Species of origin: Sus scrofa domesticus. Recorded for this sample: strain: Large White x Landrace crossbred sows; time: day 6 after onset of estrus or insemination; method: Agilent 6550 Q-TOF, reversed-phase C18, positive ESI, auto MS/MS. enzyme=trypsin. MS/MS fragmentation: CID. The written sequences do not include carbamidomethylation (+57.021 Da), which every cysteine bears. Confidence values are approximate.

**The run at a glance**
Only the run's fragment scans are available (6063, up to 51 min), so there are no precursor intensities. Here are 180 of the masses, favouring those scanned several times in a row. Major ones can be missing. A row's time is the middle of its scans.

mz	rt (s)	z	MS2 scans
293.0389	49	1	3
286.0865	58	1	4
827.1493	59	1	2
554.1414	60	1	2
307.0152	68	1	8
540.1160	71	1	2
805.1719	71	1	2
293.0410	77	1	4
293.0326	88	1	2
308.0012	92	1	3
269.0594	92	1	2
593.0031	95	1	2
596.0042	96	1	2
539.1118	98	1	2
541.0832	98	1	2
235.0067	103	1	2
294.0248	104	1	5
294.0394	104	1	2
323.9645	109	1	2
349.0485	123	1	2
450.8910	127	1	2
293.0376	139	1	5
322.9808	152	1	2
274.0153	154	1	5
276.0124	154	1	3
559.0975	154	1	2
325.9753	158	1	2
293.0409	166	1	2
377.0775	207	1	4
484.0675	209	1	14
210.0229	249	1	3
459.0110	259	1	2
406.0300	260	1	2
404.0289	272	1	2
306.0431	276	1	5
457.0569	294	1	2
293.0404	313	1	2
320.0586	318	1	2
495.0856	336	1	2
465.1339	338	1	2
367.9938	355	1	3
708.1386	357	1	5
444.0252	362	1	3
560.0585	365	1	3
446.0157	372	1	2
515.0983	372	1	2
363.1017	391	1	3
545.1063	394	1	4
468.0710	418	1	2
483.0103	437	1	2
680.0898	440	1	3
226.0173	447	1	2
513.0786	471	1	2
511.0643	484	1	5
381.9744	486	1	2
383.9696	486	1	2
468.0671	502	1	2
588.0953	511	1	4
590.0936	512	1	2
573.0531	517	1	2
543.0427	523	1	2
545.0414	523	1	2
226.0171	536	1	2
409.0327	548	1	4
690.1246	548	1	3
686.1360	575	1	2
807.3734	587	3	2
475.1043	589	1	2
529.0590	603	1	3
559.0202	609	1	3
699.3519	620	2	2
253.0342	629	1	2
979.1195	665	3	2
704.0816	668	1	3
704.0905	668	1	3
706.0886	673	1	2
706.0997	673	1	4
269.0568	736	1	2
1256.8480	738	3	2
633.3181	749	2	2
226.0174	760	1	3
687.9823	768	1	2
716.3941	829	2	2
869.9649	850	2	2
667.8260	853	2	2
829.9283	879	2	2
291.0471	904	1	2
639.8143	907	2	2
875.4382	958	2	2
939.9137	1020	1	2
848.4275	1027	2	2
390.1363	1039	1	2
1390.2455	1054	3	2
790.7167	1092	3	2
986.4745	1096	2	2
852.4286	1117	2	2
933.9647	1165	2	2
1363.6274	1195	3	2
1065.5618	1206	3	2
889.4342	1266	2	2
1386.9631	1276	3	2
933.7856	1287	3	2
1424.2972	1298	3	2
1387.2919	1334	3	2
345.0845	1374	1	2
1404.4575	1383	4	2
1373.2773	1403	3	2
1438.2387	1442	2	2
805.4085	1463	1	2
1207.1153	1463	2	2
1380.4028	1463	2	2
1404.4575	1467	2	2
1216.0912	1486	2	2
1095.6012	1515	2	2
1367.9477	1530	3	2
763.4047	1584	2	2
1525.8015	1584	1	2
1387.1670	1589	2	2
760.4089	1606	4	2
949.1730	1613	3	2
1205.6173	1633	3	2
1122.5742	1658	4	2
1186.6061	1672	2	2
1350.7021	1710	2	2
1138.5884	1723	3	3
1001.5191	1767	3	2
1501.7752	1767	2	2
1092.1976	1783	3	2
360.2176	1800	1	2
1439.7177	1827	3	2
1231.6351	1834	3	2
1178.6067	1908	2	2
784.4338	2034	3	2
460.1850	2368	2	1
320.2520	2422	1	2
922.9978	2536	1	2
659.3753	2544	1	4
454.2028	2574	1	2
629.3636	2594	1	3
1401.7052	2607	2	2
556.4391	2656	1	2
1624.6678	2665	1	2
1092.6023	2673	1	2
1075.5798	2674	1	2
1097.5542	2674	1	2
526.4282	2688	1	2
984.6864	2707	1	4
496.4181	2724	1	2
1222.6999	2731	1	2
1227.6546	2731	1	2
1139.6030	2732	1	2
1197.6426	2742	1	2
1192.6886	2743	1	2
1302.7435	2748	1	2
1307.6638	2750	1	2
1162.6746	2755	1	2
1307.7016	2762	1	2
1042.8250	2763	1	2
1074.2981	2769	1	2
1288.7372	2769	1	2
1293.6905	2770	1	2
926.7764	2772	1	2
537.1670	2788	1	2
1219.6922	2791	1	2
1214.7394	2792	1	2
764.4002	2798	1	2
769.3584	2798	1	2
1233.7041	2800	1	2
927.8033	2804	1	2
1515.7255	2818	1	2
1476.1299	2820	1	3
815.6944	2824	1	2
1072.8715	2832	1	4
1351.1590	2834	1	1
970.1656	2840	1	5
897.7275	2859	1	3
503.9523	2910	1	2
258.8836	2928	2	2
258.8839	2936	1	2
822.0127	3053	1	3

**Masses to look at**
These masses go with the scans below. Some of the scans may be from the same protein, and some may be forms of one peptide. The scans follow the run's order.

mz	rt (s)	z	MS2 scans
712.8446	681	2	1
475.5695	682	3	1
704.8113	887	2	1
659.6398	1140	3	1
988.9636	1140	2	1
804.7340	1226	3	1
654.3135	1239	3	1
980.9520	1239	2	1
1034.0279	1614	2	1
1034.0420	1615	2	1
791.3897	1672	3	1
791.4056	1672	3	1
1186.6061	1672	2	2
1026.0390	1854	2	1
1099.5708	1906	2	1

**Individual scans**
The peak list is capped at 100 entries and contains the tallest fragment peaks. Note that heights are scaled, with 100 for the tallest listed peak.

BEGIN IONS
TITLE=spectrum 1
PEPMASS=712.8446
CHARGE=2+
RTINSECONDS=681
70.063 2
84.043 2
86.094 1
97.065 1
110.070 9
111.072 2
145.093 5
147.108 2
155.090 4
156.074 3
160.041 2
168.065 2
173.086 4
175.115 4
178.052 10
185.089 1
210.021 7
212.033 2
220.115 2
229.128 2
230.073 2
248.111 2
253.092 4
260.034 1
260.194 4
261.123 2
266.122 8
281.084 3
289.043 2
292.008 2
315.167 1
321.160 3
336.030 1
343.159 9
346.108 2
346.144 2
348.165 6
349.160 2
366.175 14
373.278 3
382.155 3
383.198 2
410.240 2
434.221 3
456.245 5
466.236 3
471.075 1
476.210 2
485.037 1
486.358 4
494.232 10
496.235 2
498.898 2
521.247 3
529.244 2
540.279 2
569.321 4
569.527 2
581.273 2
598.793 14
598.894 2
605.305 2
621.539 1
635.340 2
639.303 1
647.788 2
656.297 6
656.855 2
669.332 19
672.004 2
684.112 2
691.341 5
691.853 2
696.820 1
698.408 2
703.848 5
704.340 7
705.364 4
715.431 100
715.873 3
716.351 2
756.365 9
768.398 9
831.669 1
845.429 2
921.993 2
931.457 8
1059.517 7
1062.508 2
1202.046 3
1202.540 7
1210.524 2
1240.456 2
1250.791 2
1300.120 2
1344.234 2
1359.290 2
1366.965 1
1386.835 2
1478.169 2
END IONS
Identified fragments:
ion	m/z
y1 +R	175.115
y5	669.332
y6 +V	768.398
y7 +Y	931.457
y7^2	466.236
y8 +Q	1059.517
y9^2 +H	598.793
y10^2 +D	656.297
b3 +IDH	366.175
b4 +Q	494.232
b6 +YV	756.365
y10-NH3^2	647.788
b3-H2O	348.165
prec-H2O^2	703.848
prec-NH3^2	704.340
Imm-P	70.063
Imm-Q-NH3	84.043
Imm-L/I	86.094
Imm-H	110.070
Imm-H+i	111.072
Matches:
#1 IDHQYVPYAYR - 0.99
Source protein: Oviduct-specific glycoprotein (OVGP1, Q28990)

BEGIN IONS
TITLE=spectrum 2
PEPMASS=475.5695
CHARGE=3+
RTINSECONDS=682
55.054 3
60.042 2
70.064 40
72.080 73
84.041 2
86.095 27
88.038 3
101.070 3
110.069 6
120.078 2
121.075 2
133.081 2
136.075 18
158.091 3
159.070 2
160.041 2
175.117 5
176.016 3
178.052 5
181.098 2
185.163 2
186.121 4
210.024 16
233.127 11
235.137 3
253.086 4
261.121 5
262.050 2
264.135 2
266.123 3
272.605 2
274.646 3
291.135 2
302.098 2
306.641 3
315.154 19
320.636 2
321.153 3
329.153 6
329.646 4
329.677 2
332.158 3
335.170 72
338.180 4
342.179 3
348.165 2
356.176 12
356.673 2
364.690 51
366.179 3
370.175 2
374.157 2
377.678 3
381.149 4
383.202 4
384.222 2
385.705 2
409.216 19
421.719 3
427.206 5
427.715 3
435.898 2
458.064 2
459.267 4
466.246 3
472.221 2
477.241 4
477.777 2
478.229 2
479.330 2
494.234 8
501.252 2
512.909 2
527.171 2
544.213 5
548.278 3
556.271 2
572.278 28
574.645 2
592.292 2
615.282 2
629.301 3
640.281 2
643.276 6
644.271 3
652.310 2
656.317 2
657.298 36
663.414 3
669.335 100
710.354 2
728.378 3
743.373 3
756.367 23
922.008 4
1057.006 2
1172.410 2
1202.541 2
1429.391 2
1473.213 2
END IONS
Same neutral mass as scan 1, at another charge and at about the same time. Recurring here: scan 1's b3, b4, b6, y1, y5 and y7^2.
Identified fragments:
ion	m/z
y1 +R	175.117
y2 +Y	338.180
y3 +A	409.216
y4 +Y	572.278
y5 +P	669.335
y5^2	335.170
y7^2 +YV	466.246
y10^2 +DHQ	656.317
b3 +IDH	366.179
b4 +Q	494.234
b5 +Y	657.298
b5^2	329.153
b6 +V	756.367
b7^2 +P	427.206
y1-NH3	158.091
y2-NH3	321.153
y5-NH3	652.310
b3-H2O	348.165
b5-NH3	640.281
b5-NH3^2	320.636
b6-NH3^2	370.175
a5	629.301
int PY-CO	233.127
int PY	261.121
int HQ	266.123
int PYA	332.158
int DHQ	381.149
int DHQY	544.213
Imm-P	70.064
Imm-V	72.080
Imm-L/I	86.095
Imm-D	88.038
Imm-Q	101.070
Imm-H	110.069
Imm-Y	136.075
Matches:
#1 IDHQYVPYAYR - 0.99
Source protein: Oviduct-specific glycoprotein (OVGP1, Q28990)

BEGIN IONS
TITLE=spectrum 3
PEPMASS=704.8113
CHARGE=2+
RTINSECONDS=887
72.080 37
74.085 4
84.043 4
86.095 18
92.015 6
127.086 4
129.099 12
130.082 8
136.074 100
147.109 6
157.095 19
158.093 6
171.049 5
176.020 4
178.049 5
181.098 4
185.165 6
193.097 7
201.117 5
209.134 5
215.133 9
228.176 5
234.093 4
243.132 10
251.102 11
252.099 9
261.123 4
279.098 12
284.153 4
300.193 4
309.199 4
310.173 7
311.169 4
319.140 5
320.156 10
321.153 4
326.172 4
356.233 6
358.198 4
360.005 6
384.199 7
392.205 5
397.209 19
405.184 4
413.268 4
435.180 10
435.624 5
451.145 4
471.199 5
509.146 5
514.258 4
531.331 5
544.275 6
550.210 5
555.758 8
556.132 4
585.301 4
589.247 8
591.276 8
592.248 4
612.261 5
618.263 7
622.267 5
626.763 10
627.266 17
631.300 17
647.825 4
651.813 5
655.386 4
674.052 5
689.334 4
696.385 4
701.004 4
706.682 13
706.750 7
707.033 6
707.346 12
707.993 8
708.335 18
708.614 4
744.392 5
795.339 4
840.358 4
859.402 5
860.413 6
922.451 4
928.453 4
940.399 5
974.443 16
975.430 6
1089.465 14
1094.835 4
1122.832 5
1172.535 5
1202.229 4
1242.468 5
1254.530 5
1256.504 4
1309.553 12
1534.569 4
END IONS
Identified fragments:
ion	m/z
y2 +YK	310.173
y3 +S	397.209
y4 +F	544.275
y5 +S	631.300
y6 +I	744.392
y7 +D	859.402
y8 +D	974.443
y9 +D	1089.465
y10^2 +Y	626.763
y11 +G	1309.553
b2 +VG	157.095
b3 +Y	320.156
b4 +D	435.180
b5 +D	550.210
y10-NH3^2	618.263
a2	129.099
int GYDD	451.145
int YDDD	509.146
Imm-V	72.080
Imm-L/I	86.095
Imm-Y	136.074
Matches:
#1 VGYDDDISFSYK - 0.99
Source protein: Oviduct-specific glycoprotein (OVGP1, Q28990)

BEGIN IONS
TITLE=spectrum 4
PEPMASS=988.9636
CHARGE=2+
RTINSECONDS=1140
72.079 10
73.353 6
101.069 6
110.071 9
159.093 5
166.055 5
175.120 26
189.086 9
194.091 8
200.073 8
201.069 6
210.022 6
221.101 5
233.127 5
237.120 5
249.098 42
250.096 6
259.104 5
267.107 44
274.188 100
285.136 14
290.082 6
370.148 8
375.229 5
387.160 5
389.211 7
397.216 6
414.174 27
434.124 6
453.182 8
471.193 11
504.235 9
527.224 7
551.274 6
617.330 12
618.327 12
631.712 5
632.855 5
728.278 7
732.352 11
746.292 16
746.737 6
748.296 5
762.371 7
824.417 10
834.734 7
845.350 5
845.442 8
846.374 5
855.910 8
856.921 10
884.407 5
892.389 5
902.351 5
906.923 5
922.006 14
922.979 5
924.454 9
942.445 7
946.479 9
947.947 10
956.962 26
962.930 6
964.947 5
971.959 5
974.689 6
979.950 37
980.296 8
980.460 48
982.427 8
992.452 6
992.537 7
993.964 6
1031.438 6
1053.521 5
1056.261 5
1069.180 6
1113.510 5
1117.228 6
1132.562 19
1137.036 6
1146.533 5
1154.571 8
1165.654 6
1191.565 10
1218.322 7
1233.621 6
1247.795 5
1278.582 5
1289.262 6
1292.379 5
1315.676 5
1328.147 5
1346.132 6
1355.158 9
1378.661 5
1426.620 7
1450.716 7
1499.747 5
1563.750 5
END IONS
Identified fragments:
ion	m/z
y1 +R	175.120
y2 +V	274.188
y3 +D	389.211
y4 +D	504.235
y5 +L	617.330
y6 +D	732.352
y7 +L	845.442
y8 +T	946.479
y9 +W	1132.562
y11 +M[Oxidation]V	1378.661
y14 +GGA	1563.750
y15^2 +F	855.910
y16^2 +H	924.454
b2 +EH	267.107
b3 +F	414.174
b4 +G	471.193
b7 +GAM[Oxidation]	746.292
b8 +V	845.350
b9 +W	1031.438
y14-CH4SO	1499.747
b2-H2O	249.098
b4-H2O	453.182
b7-H2O	728.278
prec-CH4SO^2	956.962
prec-H2O^2	979.950
prec-NH3^2	980.460
int HF	285.136
Imm-V	72.079
Imm-H	110.071
Imm-W	159.093
Matches:
#1 EHFGGAM[Oxidation]VWTLDLDDVR - 0.99
Source protein: Oviduct-specific glycoprotein (OVGP1, Q28990)

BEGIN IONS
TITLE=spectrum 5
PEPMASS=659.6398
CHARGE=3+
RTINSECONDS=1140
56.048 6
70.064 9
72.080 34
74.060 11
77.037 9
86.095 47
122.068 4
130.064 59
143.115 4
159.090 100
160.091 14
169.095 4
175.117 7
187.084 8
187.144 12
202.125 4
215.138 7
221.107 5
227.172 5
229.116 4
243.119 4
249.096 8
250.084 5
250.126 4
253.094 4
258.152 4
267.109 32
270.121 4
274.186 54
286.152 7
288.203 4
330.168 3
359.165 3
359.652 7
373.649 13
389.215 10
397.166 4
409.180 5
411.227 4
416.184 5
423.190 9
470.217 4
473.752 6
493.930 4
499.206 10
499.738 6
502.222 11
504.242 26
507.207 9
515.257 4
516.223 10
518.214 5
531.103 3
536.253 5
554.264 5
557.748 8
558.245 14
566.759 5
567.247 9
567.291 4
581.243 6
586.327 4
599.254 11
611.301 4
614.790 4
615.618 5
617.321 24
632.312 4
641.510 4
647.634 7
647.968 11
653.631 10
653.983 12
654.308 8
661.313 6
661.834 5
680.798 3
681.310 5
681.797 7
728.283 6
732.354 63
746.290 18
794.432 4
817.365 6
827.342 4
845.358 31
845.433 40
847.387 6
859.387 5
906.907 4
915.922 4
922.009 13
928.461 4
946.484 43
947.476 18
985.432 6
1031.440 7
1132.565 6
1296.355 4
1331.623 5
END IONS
The same neutral mass as scan 4, at another charge and at about the same time. Recurring here: scan 4's y2, y3, y4, y5, y6, y7, y8 and y9.
Identified fragments:
ion	m/z
y1 +R	175.117
y2 +V	274.186
y3 +D	389.215
y4 +D	504.242
y5 +L	617.321
y6 +D	732.354
y7 +L	845.433
y8 +T	946.484
y8^2	473.752
y9 +W	1132.565
b2 +EH	267.109
b6	599.254
b7 +M[Oxidation]	746.290
b7^2	373.649
b8 +V	845.358
b8^2	423.190
b9 +W	1031.440
b9^2	516.223
b12^2 +TLD	680.798
y8-H2O	928.461
y11-NH3^2	681.310
y15-NH3^2	847.387
y16-NH3^2	915.922
b2-H2O	249.096
b6-H2O	581.243
b7-H2O	728.283
b8-H2O	827.342
b10-H2O^2	557.748
a8	817.365
prec-H2O^3	653.631
int TL-CO	187.144
int TL	215.138
int TLD	330.168
Imm-V	72.080
Imm-T	74.060
Imm-L/I	86.095
Imm-W	159.090
Matches:
#1 EHFGGAM[Oxidation]VWTLDLDDVR - 0.99
Source protein: Oviduct-specific glycoprotein (OVGP1, Q28990)

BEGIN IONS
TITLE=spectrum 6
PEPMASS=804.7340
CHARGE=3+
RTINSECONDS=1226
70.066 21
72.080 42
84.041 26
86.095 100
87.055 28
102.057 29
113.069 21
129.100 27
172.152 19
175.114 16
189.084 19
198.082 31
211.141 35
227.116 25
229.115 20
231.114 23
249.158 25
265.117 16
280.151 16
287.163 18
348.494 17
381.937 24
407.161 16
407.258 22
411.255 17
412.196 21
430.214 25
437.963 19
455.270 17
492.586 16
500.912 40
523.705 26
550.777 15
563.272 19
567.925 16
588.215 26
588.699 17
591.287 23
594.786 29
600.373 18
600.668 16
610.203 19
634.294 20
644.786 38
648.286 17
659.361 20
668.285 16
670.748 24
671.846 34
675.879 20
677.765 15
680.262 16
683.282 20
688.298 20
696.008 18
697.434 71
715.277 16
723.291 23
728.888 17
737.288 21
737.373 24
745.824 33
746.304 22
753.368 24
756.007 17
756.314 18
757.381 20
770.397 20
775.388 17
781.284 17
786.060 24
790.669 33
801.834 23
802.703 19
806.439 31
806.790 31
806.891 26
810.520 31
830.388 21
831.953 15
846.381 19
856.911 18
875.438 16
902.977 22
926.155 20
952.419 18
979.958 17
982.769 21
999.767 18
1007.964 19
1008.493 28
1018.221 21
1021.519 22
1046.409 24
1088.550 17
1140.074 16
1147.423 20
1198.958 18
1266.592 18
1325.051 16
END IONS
Identified fragments:
ion	m/z
y6	600.373
y7 +P	697.434
y8 +L	810.520
b9	1046.409
b9^2	523.705
b10^2 +E	588.215
b14^2	801.834
y21-H2O^2	1140.074
b12-NH3^2	680.262
Imm-P	70.066
Imm-V	72.080
Imm-L/I	86.095
Imm-N	87.055
Matches:
#1 DRENDSDDVESNLLLPAGIALR - 0.60
Source protein: Myoferlin (MYOF, A0A8D1DCJ4), if the peptide is right

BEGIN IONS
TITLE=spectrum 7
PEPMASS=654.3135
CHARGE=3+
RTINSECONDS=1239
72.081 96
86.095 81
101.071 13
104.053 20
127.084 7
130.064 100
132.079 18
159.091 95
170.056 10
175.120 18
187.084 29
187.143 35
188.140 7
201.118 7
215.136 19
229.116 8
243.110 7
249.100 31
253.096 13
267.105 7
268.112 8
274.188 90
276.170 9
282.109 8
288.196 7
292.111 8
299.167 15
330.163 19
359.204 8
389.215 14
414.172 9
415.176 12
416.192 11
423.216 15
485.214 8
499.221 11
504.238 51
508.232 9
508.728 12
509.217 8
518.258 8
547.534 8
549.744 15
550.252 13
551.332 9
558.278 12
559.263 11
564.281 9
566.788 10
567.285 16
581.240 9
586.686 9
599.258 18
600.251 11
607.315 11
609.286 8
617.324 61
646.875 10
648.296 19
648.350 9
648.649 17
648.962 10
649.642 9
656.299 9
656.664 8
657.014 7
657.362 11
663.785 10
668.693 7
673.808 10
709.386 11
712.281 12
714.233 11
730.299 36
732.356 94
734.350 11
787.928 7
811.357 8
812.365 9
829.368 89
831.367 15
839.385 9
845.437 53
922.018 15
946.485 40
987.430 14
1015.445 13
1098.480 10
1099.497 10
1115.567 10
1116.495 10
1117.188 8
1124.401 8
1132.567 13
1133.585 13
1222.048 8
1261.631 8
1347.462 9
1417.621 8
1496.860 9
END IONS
Compared with scan 5, this peptide measures about 15.98 Da lighter. Shared peaks include scan 5's y2, y3, y4, y5, y6, y7, y8 and y9. Moved by the same mass, divided by the ion's charge: that scan's b7 to 730.299, b8 to 829.368, b9 to 1015.445, b9^2 to 508.232.
Identified fragments:
ion	m/z
y1 +R	175.120
y2 +V	274.188
y3 +D	389.215
y4 +D	504.238
y5 +L	617.324
y6 +D	732.356
y7 +L	845.437
y8 +T	946.485
y9 +W	1132.567
y9^2	566.788
b2 +EH	267.105
b3 +F	414.172
b6 +GGA	599.258
b7 +M	730.299
b8 +V	829.368
b9 +W	1015.445
b9^2	508.232
b10 +T	1116.495
y9-NH3^2	558.278
y10-H2O^2	607.315
b2-H2O	249.100
b7-H2O	712.281
b8-H2O	811.357
b9-H2O^2	499.221
b10-H2O	1098.480
b10-H2O^2	549.744
int LD	229.116
Imm-V	72.081
Imm-L/I	86.095
Imm-M	104.053
Imm-W	159.091
Matches:
#1 EHFGGAMVWTLDLDDVR - 0.99
Source protein: Oviduct-specific glycoprotein (OVGP1, Q28990)

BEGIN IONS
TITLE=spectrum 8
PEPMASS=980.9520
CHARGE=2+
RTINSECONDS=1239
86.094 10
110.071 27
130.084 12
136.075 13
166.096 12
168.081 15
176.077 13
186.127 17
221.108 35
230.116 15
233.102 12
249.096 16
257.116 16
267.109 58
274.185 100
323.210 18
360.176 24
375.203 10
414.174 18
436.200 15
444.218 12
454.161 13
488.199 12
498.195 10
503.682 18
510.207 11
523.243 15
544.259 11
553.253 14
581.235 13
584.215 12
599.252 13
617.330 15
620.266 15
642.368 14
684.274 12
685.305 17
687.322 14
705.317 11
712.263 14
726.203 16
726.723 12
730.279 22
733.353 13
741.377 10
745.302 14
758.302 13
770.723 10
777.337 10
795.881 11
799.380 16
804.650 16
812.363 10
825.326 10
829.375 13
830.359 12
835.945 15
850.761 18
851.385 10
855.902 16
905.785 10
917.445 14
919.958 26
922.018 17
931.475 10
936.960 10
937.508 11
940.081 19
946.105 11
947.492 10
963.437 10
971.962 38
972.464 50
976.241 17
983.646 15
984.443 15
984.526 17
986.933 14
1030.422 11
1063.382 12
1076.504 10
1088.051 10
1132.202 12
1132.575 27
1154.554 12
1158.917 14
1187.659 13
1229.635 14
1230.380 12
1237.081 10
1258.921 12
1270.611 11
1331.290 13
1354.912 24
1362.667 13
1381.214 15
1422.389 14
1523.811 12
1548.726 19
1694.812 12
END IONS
Same neutral mass as scan 7, at another charge and at about the same time. Shared peaks include scan 7's b2, b3, b6, b8, y2, y5 and y9.
Identified fragments:
ion	m/z
y2 +VR	274.185
y5 +LDD	617.330
y9	1132.575
y11 +MV	1362.667
y15	1694.812
b2 +EH	267.109
b3 +F	414.174
b6 +GGA	599.252
b8 +MV	829.375
b2-H2O	249.096
b5-H2O	510.207
b6-H2O	581.235
prec-H2O^2	971.962
prec-NH3^2	972.464
Imm-L/I	86.094
Imm-H	110.071
Matches:
#1 EHFGGAMVWTLDLDDVR - 0.90
Source protein: Oviduct-specific glycoprotein (OVGP1, Q28990)

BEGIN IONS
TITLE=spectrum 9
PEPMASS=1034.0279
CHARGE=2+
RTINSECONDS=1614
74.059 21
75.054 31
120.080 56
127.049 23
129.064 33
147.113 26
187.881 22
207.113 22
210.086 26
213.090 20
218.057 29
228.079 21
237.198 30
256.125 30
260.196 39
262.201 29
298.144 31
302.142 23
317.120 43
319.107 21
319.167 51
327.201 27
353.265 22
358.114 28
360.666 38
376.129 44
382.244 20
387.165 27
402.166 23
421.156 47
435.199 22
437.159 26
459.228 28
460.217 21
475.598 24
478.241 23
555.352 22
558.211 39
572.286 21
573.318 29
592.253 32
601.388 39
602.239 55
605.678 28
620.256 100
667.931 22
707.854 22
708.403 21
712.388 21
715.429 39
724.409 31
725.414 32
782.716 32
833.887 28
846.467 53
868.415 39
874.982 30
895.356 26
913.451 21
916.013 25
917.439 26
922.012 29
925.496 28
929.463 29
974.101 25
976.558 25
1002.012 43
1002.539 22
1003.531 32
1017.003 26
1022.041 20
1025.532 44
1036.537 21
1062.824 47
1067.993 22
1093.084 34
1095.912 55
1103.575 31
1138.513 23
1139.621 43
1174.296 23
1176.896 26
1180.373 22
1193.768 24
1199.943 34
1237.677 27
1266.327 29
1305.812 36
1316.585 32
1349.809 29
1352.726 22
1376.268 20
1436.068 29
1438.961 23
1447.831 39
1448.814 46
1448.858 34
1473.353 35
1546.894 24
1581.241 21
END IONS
Identified fragments:
ion	m/z
y1 +K	147.113
y2 +L	260.196
y5 +DLL	601.388
y6 +N	715.429
y10	1237.677
y12 +PL	1447.831
y12^2	724.409
y14^2 +PF	846.467
y15^2 +G	874.982
y16^2 +T	925.496
b2 +CG	218.057
b3 +T	319.107
b4 +G	376.129
b6 +PF	620.256
b9 +PLV	929.463
b4-H2O	358.114
b6-H2O	602.239
a6	592.253
prec-NH3^2	1025.532
Imm-T	74.059
Imm-F	120.080
Matches:
#1 CGTGPFPLVYM[Oxidation]LNDLLLK - 0.99
Source protein: Oviduct-specific glycoprotein (OVGP1, Q28990)

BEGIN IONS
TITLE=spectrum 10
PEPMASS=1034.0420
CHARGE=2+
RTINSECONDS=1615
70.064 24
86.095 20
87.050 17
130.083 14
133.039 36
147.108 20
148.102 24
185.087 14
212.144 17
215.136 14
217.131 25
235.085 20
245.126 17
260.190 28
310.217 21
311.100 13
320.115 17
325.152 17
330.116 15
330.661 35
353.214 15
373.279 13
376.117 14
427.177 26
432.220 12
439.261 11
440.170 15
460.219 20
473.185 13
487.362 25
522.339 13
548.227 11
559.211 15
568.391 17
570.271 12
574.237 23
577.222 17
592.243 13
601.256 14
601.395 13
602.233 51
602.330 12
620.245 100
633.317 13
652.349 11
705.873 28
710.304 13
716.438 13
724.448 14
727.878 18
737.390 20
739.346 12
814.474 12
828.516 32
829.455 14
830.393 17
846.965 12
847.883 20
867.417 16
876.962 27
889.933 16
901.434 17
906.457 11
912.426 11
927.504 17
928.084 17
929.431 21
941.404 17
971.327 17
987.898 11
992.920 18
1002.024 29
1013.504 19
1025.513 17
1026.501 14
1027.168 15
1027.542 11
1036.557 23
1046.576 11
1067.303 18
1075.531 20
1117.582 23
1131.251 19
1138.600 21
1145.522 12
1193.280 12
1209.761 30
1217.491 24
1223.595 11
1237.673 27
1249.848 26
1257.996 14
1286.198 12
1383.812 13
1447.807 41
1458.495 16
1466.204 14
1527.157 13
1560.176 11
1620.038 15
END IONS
Same precursor as scan 9 and at about the same time. The peaks in common include scan 9's b6, y2, y5, y10 and y12.
Identified fragments:
ion	m/z
y2 +LK	260.190
y3 +L	373.279
y5 +DL	601.395
y7 +LN	828.516
y9 +YM[Oxidation]	1138.600
y10 +V	1237.673
y12 +PL	1447.807
b5	473.185
b6 +F	620.245
b8 +PL	830.393
b9 +V	929.431
y1-NH3	130.083
y12-CH4SO	1383.812
b6-H2O	602.233
prec-NH3^2	1025.513
Imm-P	70.064
Imm-L/I	86.095
Matches:
#1 CGTGPFPLVYM[Oxidation]LNDLLLK - 0.80
Source protein: Oviduct-specific glycoprotein (OVGP1, Q28990), if the peptide is right

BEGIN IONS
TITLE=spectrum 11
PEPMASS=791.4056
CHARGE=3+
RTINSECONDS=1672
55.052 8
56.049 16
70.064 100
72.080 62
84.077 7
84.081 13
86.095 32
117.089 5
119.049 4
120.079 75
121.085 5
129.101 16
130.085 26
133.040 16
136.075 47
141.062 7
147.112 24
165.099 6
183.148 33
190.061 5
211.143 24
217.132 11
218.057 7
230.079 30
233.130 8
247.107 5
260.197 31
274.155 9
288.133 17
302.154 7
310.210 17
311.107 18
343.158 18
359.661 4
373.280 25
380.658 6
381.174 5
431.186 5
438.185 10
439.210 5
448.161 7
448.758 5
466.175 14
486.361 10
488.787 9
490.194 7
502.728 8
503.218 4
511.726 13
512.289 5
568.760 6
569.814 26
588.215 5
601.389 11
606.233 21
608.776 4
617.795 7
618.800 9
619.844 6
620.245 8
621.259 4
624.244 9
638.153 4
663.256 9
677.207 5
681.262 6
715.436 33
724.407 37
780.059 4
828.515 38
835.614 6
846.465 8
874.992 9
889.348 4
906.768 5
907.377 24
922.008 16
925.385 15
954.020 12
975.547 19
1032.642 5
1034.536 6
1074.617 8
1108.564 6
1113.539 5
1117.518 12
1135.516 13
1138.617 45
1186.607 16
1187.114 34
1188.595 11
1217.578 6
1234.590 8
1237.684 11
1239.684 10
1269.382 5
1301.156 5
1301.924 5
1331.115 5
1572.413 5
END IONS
Against scan 9, the neutral mass is about 305.15 Da heavier. Shared peaks include scan 9's y1, y2, y5, y6, y10, y12^2, y14^2 and y15^2. Moved by the same mass: that scan's b9 to 1234.590 (b12 here).
Identified fragments:
ion	m/z
y1 +K	147.112
y2 +L	260.197
y3 +L	373.280
y4 +L	486.361
y5 +D	601.389
y6 +N	715.436
y7 +L	828.515
y8 +M[Oxidation]	975.547
y9 +Y	1138.617
y9^2	569.814
y10 +V	1237.684
y12^2 +PL	724.407
y14^2 +PF	846.465
y15^2 +G	874.992
y17^2 +GT	954.020
b4	466.175
b6 +GT	624.244
b7 +G	681.262
b9 +PF	925.385
b11 +PL	1135.516
b12 +V	1234.590
y1-H2O	129.101
y1-NH3	130.085
y9-CH4SO	1074.617
b3-H2O	288.133
b4-H2O	448.161
b6-H2O	606.233
b7-H2O	663.256
b9-H2O	907.377
b11-H2O	1117.518
prec^2	1186.607
int PL-CO	183.148
int PL	211.143
int CG	218.057
int ND	230.079
int PLV	310.210
int YM[Oxidation]	311.107
int LND	343.158
int M[Oxidation]LND	490.194
Imm-P	70.064
Imm-V	72.080
Imm-K-NH3	84.081
Imm-L/I	86.095
Imm-F	120.079
Imm-Y	136.075
prec^2+i	1187.114
Matches:
#1 GTFCGTGPFPLVYM[Oxidation]LNDLLLK - 0.99
Source protein: Oviduct-specific glycoprotein (OVGP1, Q28990)

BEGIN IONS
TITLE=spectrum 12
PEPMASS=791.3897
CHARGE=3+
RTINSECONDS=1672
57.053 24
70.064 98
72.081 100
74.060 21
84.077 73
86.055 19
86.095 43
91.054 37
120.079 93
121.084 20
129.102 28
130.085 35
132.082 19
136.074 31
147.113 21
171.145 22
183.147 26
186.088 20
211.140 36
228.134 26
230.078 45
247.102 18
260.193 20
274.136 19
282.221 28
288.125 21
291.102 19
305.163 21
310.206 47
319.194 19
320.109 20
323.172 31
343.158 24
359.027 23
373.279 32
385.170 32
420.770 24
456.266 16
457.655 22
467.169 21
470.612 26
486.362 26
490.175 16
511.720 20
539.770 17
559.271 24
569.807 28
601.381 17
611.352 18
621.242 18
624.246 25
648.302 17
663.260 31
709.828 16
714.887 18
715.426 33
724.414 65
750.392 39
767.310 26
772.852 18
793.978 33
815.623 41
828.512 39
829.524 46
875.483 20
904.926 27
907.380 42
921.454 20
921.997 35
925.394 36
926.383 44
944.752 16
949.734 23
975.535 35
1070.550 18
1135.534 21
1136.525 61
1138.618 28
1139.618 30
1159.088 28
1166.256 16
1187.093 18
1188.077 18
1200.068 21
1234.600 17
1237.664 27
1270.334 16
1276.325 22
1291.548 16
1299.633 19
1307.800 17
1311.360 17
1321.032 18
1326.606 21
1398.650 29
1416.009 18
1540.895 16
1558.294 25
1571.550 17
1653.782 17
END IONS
Same precursor as scan 11 and at about the same time. The peaks in common include scan 11's y4, y5, y6, y7, y9, y9^2, y10 and y12^2.
Identified fragments:
ion	m/z
y1 +K	147.113
y1^2	74.060
y2 +L	260.193
y3 +L	373.279
y4 +L	486.362
y5 +D	601.381
y6 +N	715.426
y7 +L	828.512
y9 +YM[Oxidation]	1138.618
y9^2	569.807
y10 +V	1237.664
y12^2 +PL	724.414
b6	624.246
b9 +GPF	925.394
b11 +PL	1135.534
b12 +V	1234.600
y1-H2O	129.102
y1-NH3	130.085
b7-H2O	663.260
b9-H2O	907.380
int LND	343.158
Imm-P	70.064
Imm-V	72.081
Imm-L/I	86.095
Imm-F	120.079
Imm-Y	136.074
Imm-F+i	121.084
y9+i	1139.618
Matches:
#1 GTFCGTGPFPLVYM[Oxidation]LNDLLLK - 0.99
Source protein: Oviduct-specific glycoprotein (OVGP1, Q28990)

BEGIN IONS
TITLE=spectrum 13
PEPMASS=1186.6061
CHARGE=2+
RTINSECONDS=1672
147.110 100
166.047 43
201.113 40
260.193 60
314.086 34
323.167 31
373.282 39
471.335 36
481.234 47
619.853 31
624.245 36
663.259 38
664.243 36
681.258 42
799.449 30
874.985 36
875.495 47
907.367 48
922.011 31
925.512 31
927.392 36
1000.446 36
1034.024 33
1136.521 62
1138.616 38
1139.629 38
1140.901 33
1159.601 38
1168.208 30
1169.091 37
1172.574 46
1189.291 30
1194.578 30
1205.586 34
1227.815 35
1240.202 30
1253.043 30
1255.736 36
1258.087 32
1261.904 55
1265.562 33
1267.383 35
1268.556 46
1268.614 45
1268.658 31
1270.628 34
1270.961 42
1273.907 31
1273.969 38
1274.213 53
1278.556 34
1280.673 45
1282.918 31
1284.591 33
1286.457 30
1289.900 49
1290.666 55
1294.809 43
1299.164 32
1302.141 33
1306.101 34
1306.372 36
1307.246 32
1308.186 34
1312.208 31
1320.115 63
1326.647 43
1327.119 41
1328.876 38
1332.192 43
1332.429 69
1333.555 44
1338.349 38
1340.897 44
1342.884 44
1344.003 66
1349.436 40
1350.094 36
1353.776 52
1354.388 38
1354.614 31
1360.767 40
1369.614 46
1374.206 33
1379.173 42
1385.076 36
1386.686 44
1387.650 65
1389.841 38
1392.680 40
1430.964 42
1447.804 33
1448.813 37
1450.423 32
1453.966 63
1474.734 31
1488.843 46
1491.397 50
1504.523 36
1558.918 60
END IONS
The same neutral mass as scan 11, at another charge and at about the same time. The peaks in common include that scan's b6, b7, y1, y2, y3, y9 and y15^2.
Identified fragments:
ion	m/z
y1 +K	147.110
y2 +L	260.193
y3 +L	373.282
y9	1138.616
y12 +PLV	1447.804
y15^2 +GPF	874.985
y16^2 +T	925.512
y18^2 +CG	1034.024
b6	624.245
b7 +G	681.258
b7-H2O	663.259
b9-H2O	907.367
y12+i	1448.813
Matches:
#1 GTFCGTGPFPLVYM[Oxidation]LNDLLLK - 0.90
Source protein: Oviduct-specific glycoprotein (OVGP1, Q28990)

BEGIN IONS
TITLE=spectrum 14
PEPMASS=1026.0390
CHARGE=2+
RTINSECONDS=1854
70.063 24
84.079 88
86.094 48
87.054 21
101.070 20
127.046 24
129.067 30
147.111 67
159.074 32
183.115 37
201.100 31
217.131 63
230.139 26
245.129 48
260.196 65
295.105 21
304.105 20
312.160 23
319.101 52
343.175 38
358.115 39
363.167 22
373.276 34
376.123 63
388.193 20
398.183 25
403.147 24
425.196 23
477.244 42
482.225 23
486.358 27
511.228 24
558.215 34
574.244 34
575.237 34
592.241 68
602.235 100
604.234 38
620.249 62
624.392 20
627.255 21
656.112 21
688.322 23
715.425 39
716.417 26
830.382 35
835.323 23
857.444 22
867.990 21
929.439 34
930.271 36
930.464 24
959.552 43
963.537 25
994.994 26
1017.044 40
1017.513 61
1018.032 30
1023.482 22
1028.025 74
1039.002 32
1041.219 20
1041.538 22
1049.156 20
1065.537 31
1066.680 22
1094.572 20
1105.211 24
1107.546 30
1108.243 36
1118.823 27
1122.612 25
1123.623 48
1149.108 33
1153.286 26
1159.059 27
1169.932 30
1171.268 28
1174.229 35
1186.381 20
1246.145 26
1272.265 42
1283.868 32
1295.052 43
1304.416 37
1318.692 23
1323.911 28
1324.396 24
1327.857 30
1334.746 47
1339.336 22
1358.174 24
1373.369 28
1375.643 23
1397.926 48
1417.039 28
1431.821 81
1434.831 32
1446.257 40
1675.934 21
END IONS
Compared with scan 9, this peptide measures about 15.98 Da lighter. Recurring here: that scan's b3, b4, b6, y1, y2 and y6. Shifted by that mass, divided by the ion's charge: that scan's y12^2 to 716.417.
Identified fragments:
ion	m/z
y1 +K	147.111
y2 +L	260.196
y3 +L	373.276
y4 +L	486.358
y6 +ND	715.425
y8 +ML	959.552
y9 +Y	1122.612
y11 +LV	1334.746
y12 +P	1431.821
y12^2	716.417
y14 +PF	1675.934
b3 +CGT	319.101
b4 +G	376.123
b6 +PF	620.249
b8 +PL	830.382
b9 +V	929.439
b4-H2O	358.115
b6-H2O	602.235
prec-H2O^2	1017.044
prec-NH3^2	1017.513
Imm-P	70.063
Imm-K-NH3	84.079
Imm-L/I	86.094
Imm-N	87.054
Matches:
#1 CGTGPFPLVYMLNDLLLK - 0.99
Source protein: Oviduct-specific glycoprotein (OVGP1, Q28990)

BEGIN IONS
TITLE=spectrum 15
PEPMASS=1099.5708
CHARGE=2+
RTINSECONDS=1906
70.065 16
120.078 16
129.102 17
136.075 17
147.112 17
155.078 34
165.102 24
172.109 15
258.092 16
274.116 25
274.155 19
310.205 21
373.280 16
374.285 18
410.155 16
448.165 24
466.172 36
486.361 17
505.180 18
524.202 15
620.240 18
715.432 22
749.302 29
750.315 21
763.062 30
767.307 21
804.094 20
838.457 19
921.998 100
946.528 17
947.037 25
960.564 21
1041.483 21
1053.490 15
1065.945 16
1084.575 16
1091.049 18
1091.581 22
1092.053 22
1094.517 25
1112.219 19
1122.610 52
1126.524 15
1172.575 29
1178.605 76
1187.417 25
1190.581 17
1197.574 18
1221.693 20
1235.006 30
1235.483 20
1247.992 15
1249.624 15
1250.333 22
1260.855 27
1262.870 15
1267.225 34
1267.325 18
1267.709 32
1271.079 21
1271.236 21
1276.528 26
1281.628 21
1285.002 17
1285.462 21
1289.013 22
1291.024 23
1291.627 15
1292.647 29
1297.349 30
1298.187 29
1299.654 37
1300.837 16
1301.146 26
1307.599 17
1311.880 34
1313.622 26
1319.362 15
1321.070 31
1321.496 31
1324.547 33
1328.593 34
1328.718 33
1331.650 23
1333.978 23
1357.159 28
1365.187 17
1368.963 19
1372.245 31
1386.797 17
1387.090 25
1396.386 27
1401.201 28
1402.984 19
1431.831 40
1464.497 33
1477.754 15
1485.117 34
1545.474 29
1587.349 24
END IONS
Compared with scan 14, the neutral mass is about 147.06 Da heavier. Recurring here: that scan's y1, y3, y4, y6, y9 and y12. Shifted by that mass: scan 14's b3 to 466.172 (b4 here), b6 to 767.307 (b7 here).
Identified fragments:
ion	m/z
y1 +K	147.112
y3 +LL	373.280
y4 +L	486.361
y6 +ND	715.432
y9 +YML	1122.610
y10 +V	1221.693
y12 +PL	1431.831
y14^2 +PF	838.457
b4	466.172
b6 +GP	620.240
b7 +F	767.307
y1-H2O	129.102
b4-H2O	448.165
b5-H2O	505.180
b7-H2O	749.302
prec-NH3^2	1091.049
Imm-P	70.065
Imm-F	120.078
Imm-Y	136.075
Matches:
#1 FCGTGPFPLVYMLNDLLLK - 0.99
Source protein: Oviduct-specific glycoprotein (OVGP1, Q28990)

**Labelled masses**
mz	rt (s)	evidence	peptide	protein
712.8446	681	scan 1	IDHQYVPYAYR	OVGP1
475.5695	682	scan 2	IDHQYVPYAYR	OVGP1
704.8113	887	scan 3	VGYDDDISFSYK	OVGP1
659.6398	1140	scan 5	EHFGGAM[Oxidation]VWTLDLDDVR	OVGP1
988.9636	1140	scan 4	EHFGGAM[Oxidation]VWTLDLDDVR	OVGP1
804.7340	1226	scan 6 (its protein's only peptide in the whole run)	DRENDSDDVESNLLLPAGIALR (uncertain)	MYOF, if the peptide is right (rests on one peptide)
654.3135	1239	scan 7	EHFGGAMVWTLDLDDVR	OVGP1
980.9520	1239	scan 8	EHFGGAMVWTLDLDDVR	OVGP1
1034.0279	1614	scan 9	CGTGPFPLVYM[Oxidation]LNDLLLK	OVGP1
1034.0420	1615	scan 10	CGTGPFPLVYM[Oxidation]LNDLLLK (uncertain)	OVGP1, if the peptide is right
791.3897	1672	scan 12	GTFCGTGPFPLVYM[Oxidation]LNDLLLK	OVGP1
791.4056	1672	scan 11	GTFCGTGPFPLVYM[Oxidation]LNDLLLK	OVGP1
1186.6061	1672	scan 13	GTFCGTGPFPLVYM[Oxidation]LNDLLLK	OVGP1
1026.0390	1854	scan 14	CGTGPFPLVYMLNDLLLK	OVGP1
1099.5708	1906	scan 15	FCGTGPFPLVYMLNDLLLK	OVGP1

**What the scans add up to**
- Scans 1, 2, 3, 4, 5, 7, 8, 9, 11, 12, 13, 14 and 15: 6 peptides of Oviduct-specific glycoprotein (OVGP1, Q28990). These scans cover residues 314-324, 329-340 and 347-384 of its 527 residues. Scan 10 may belong here too.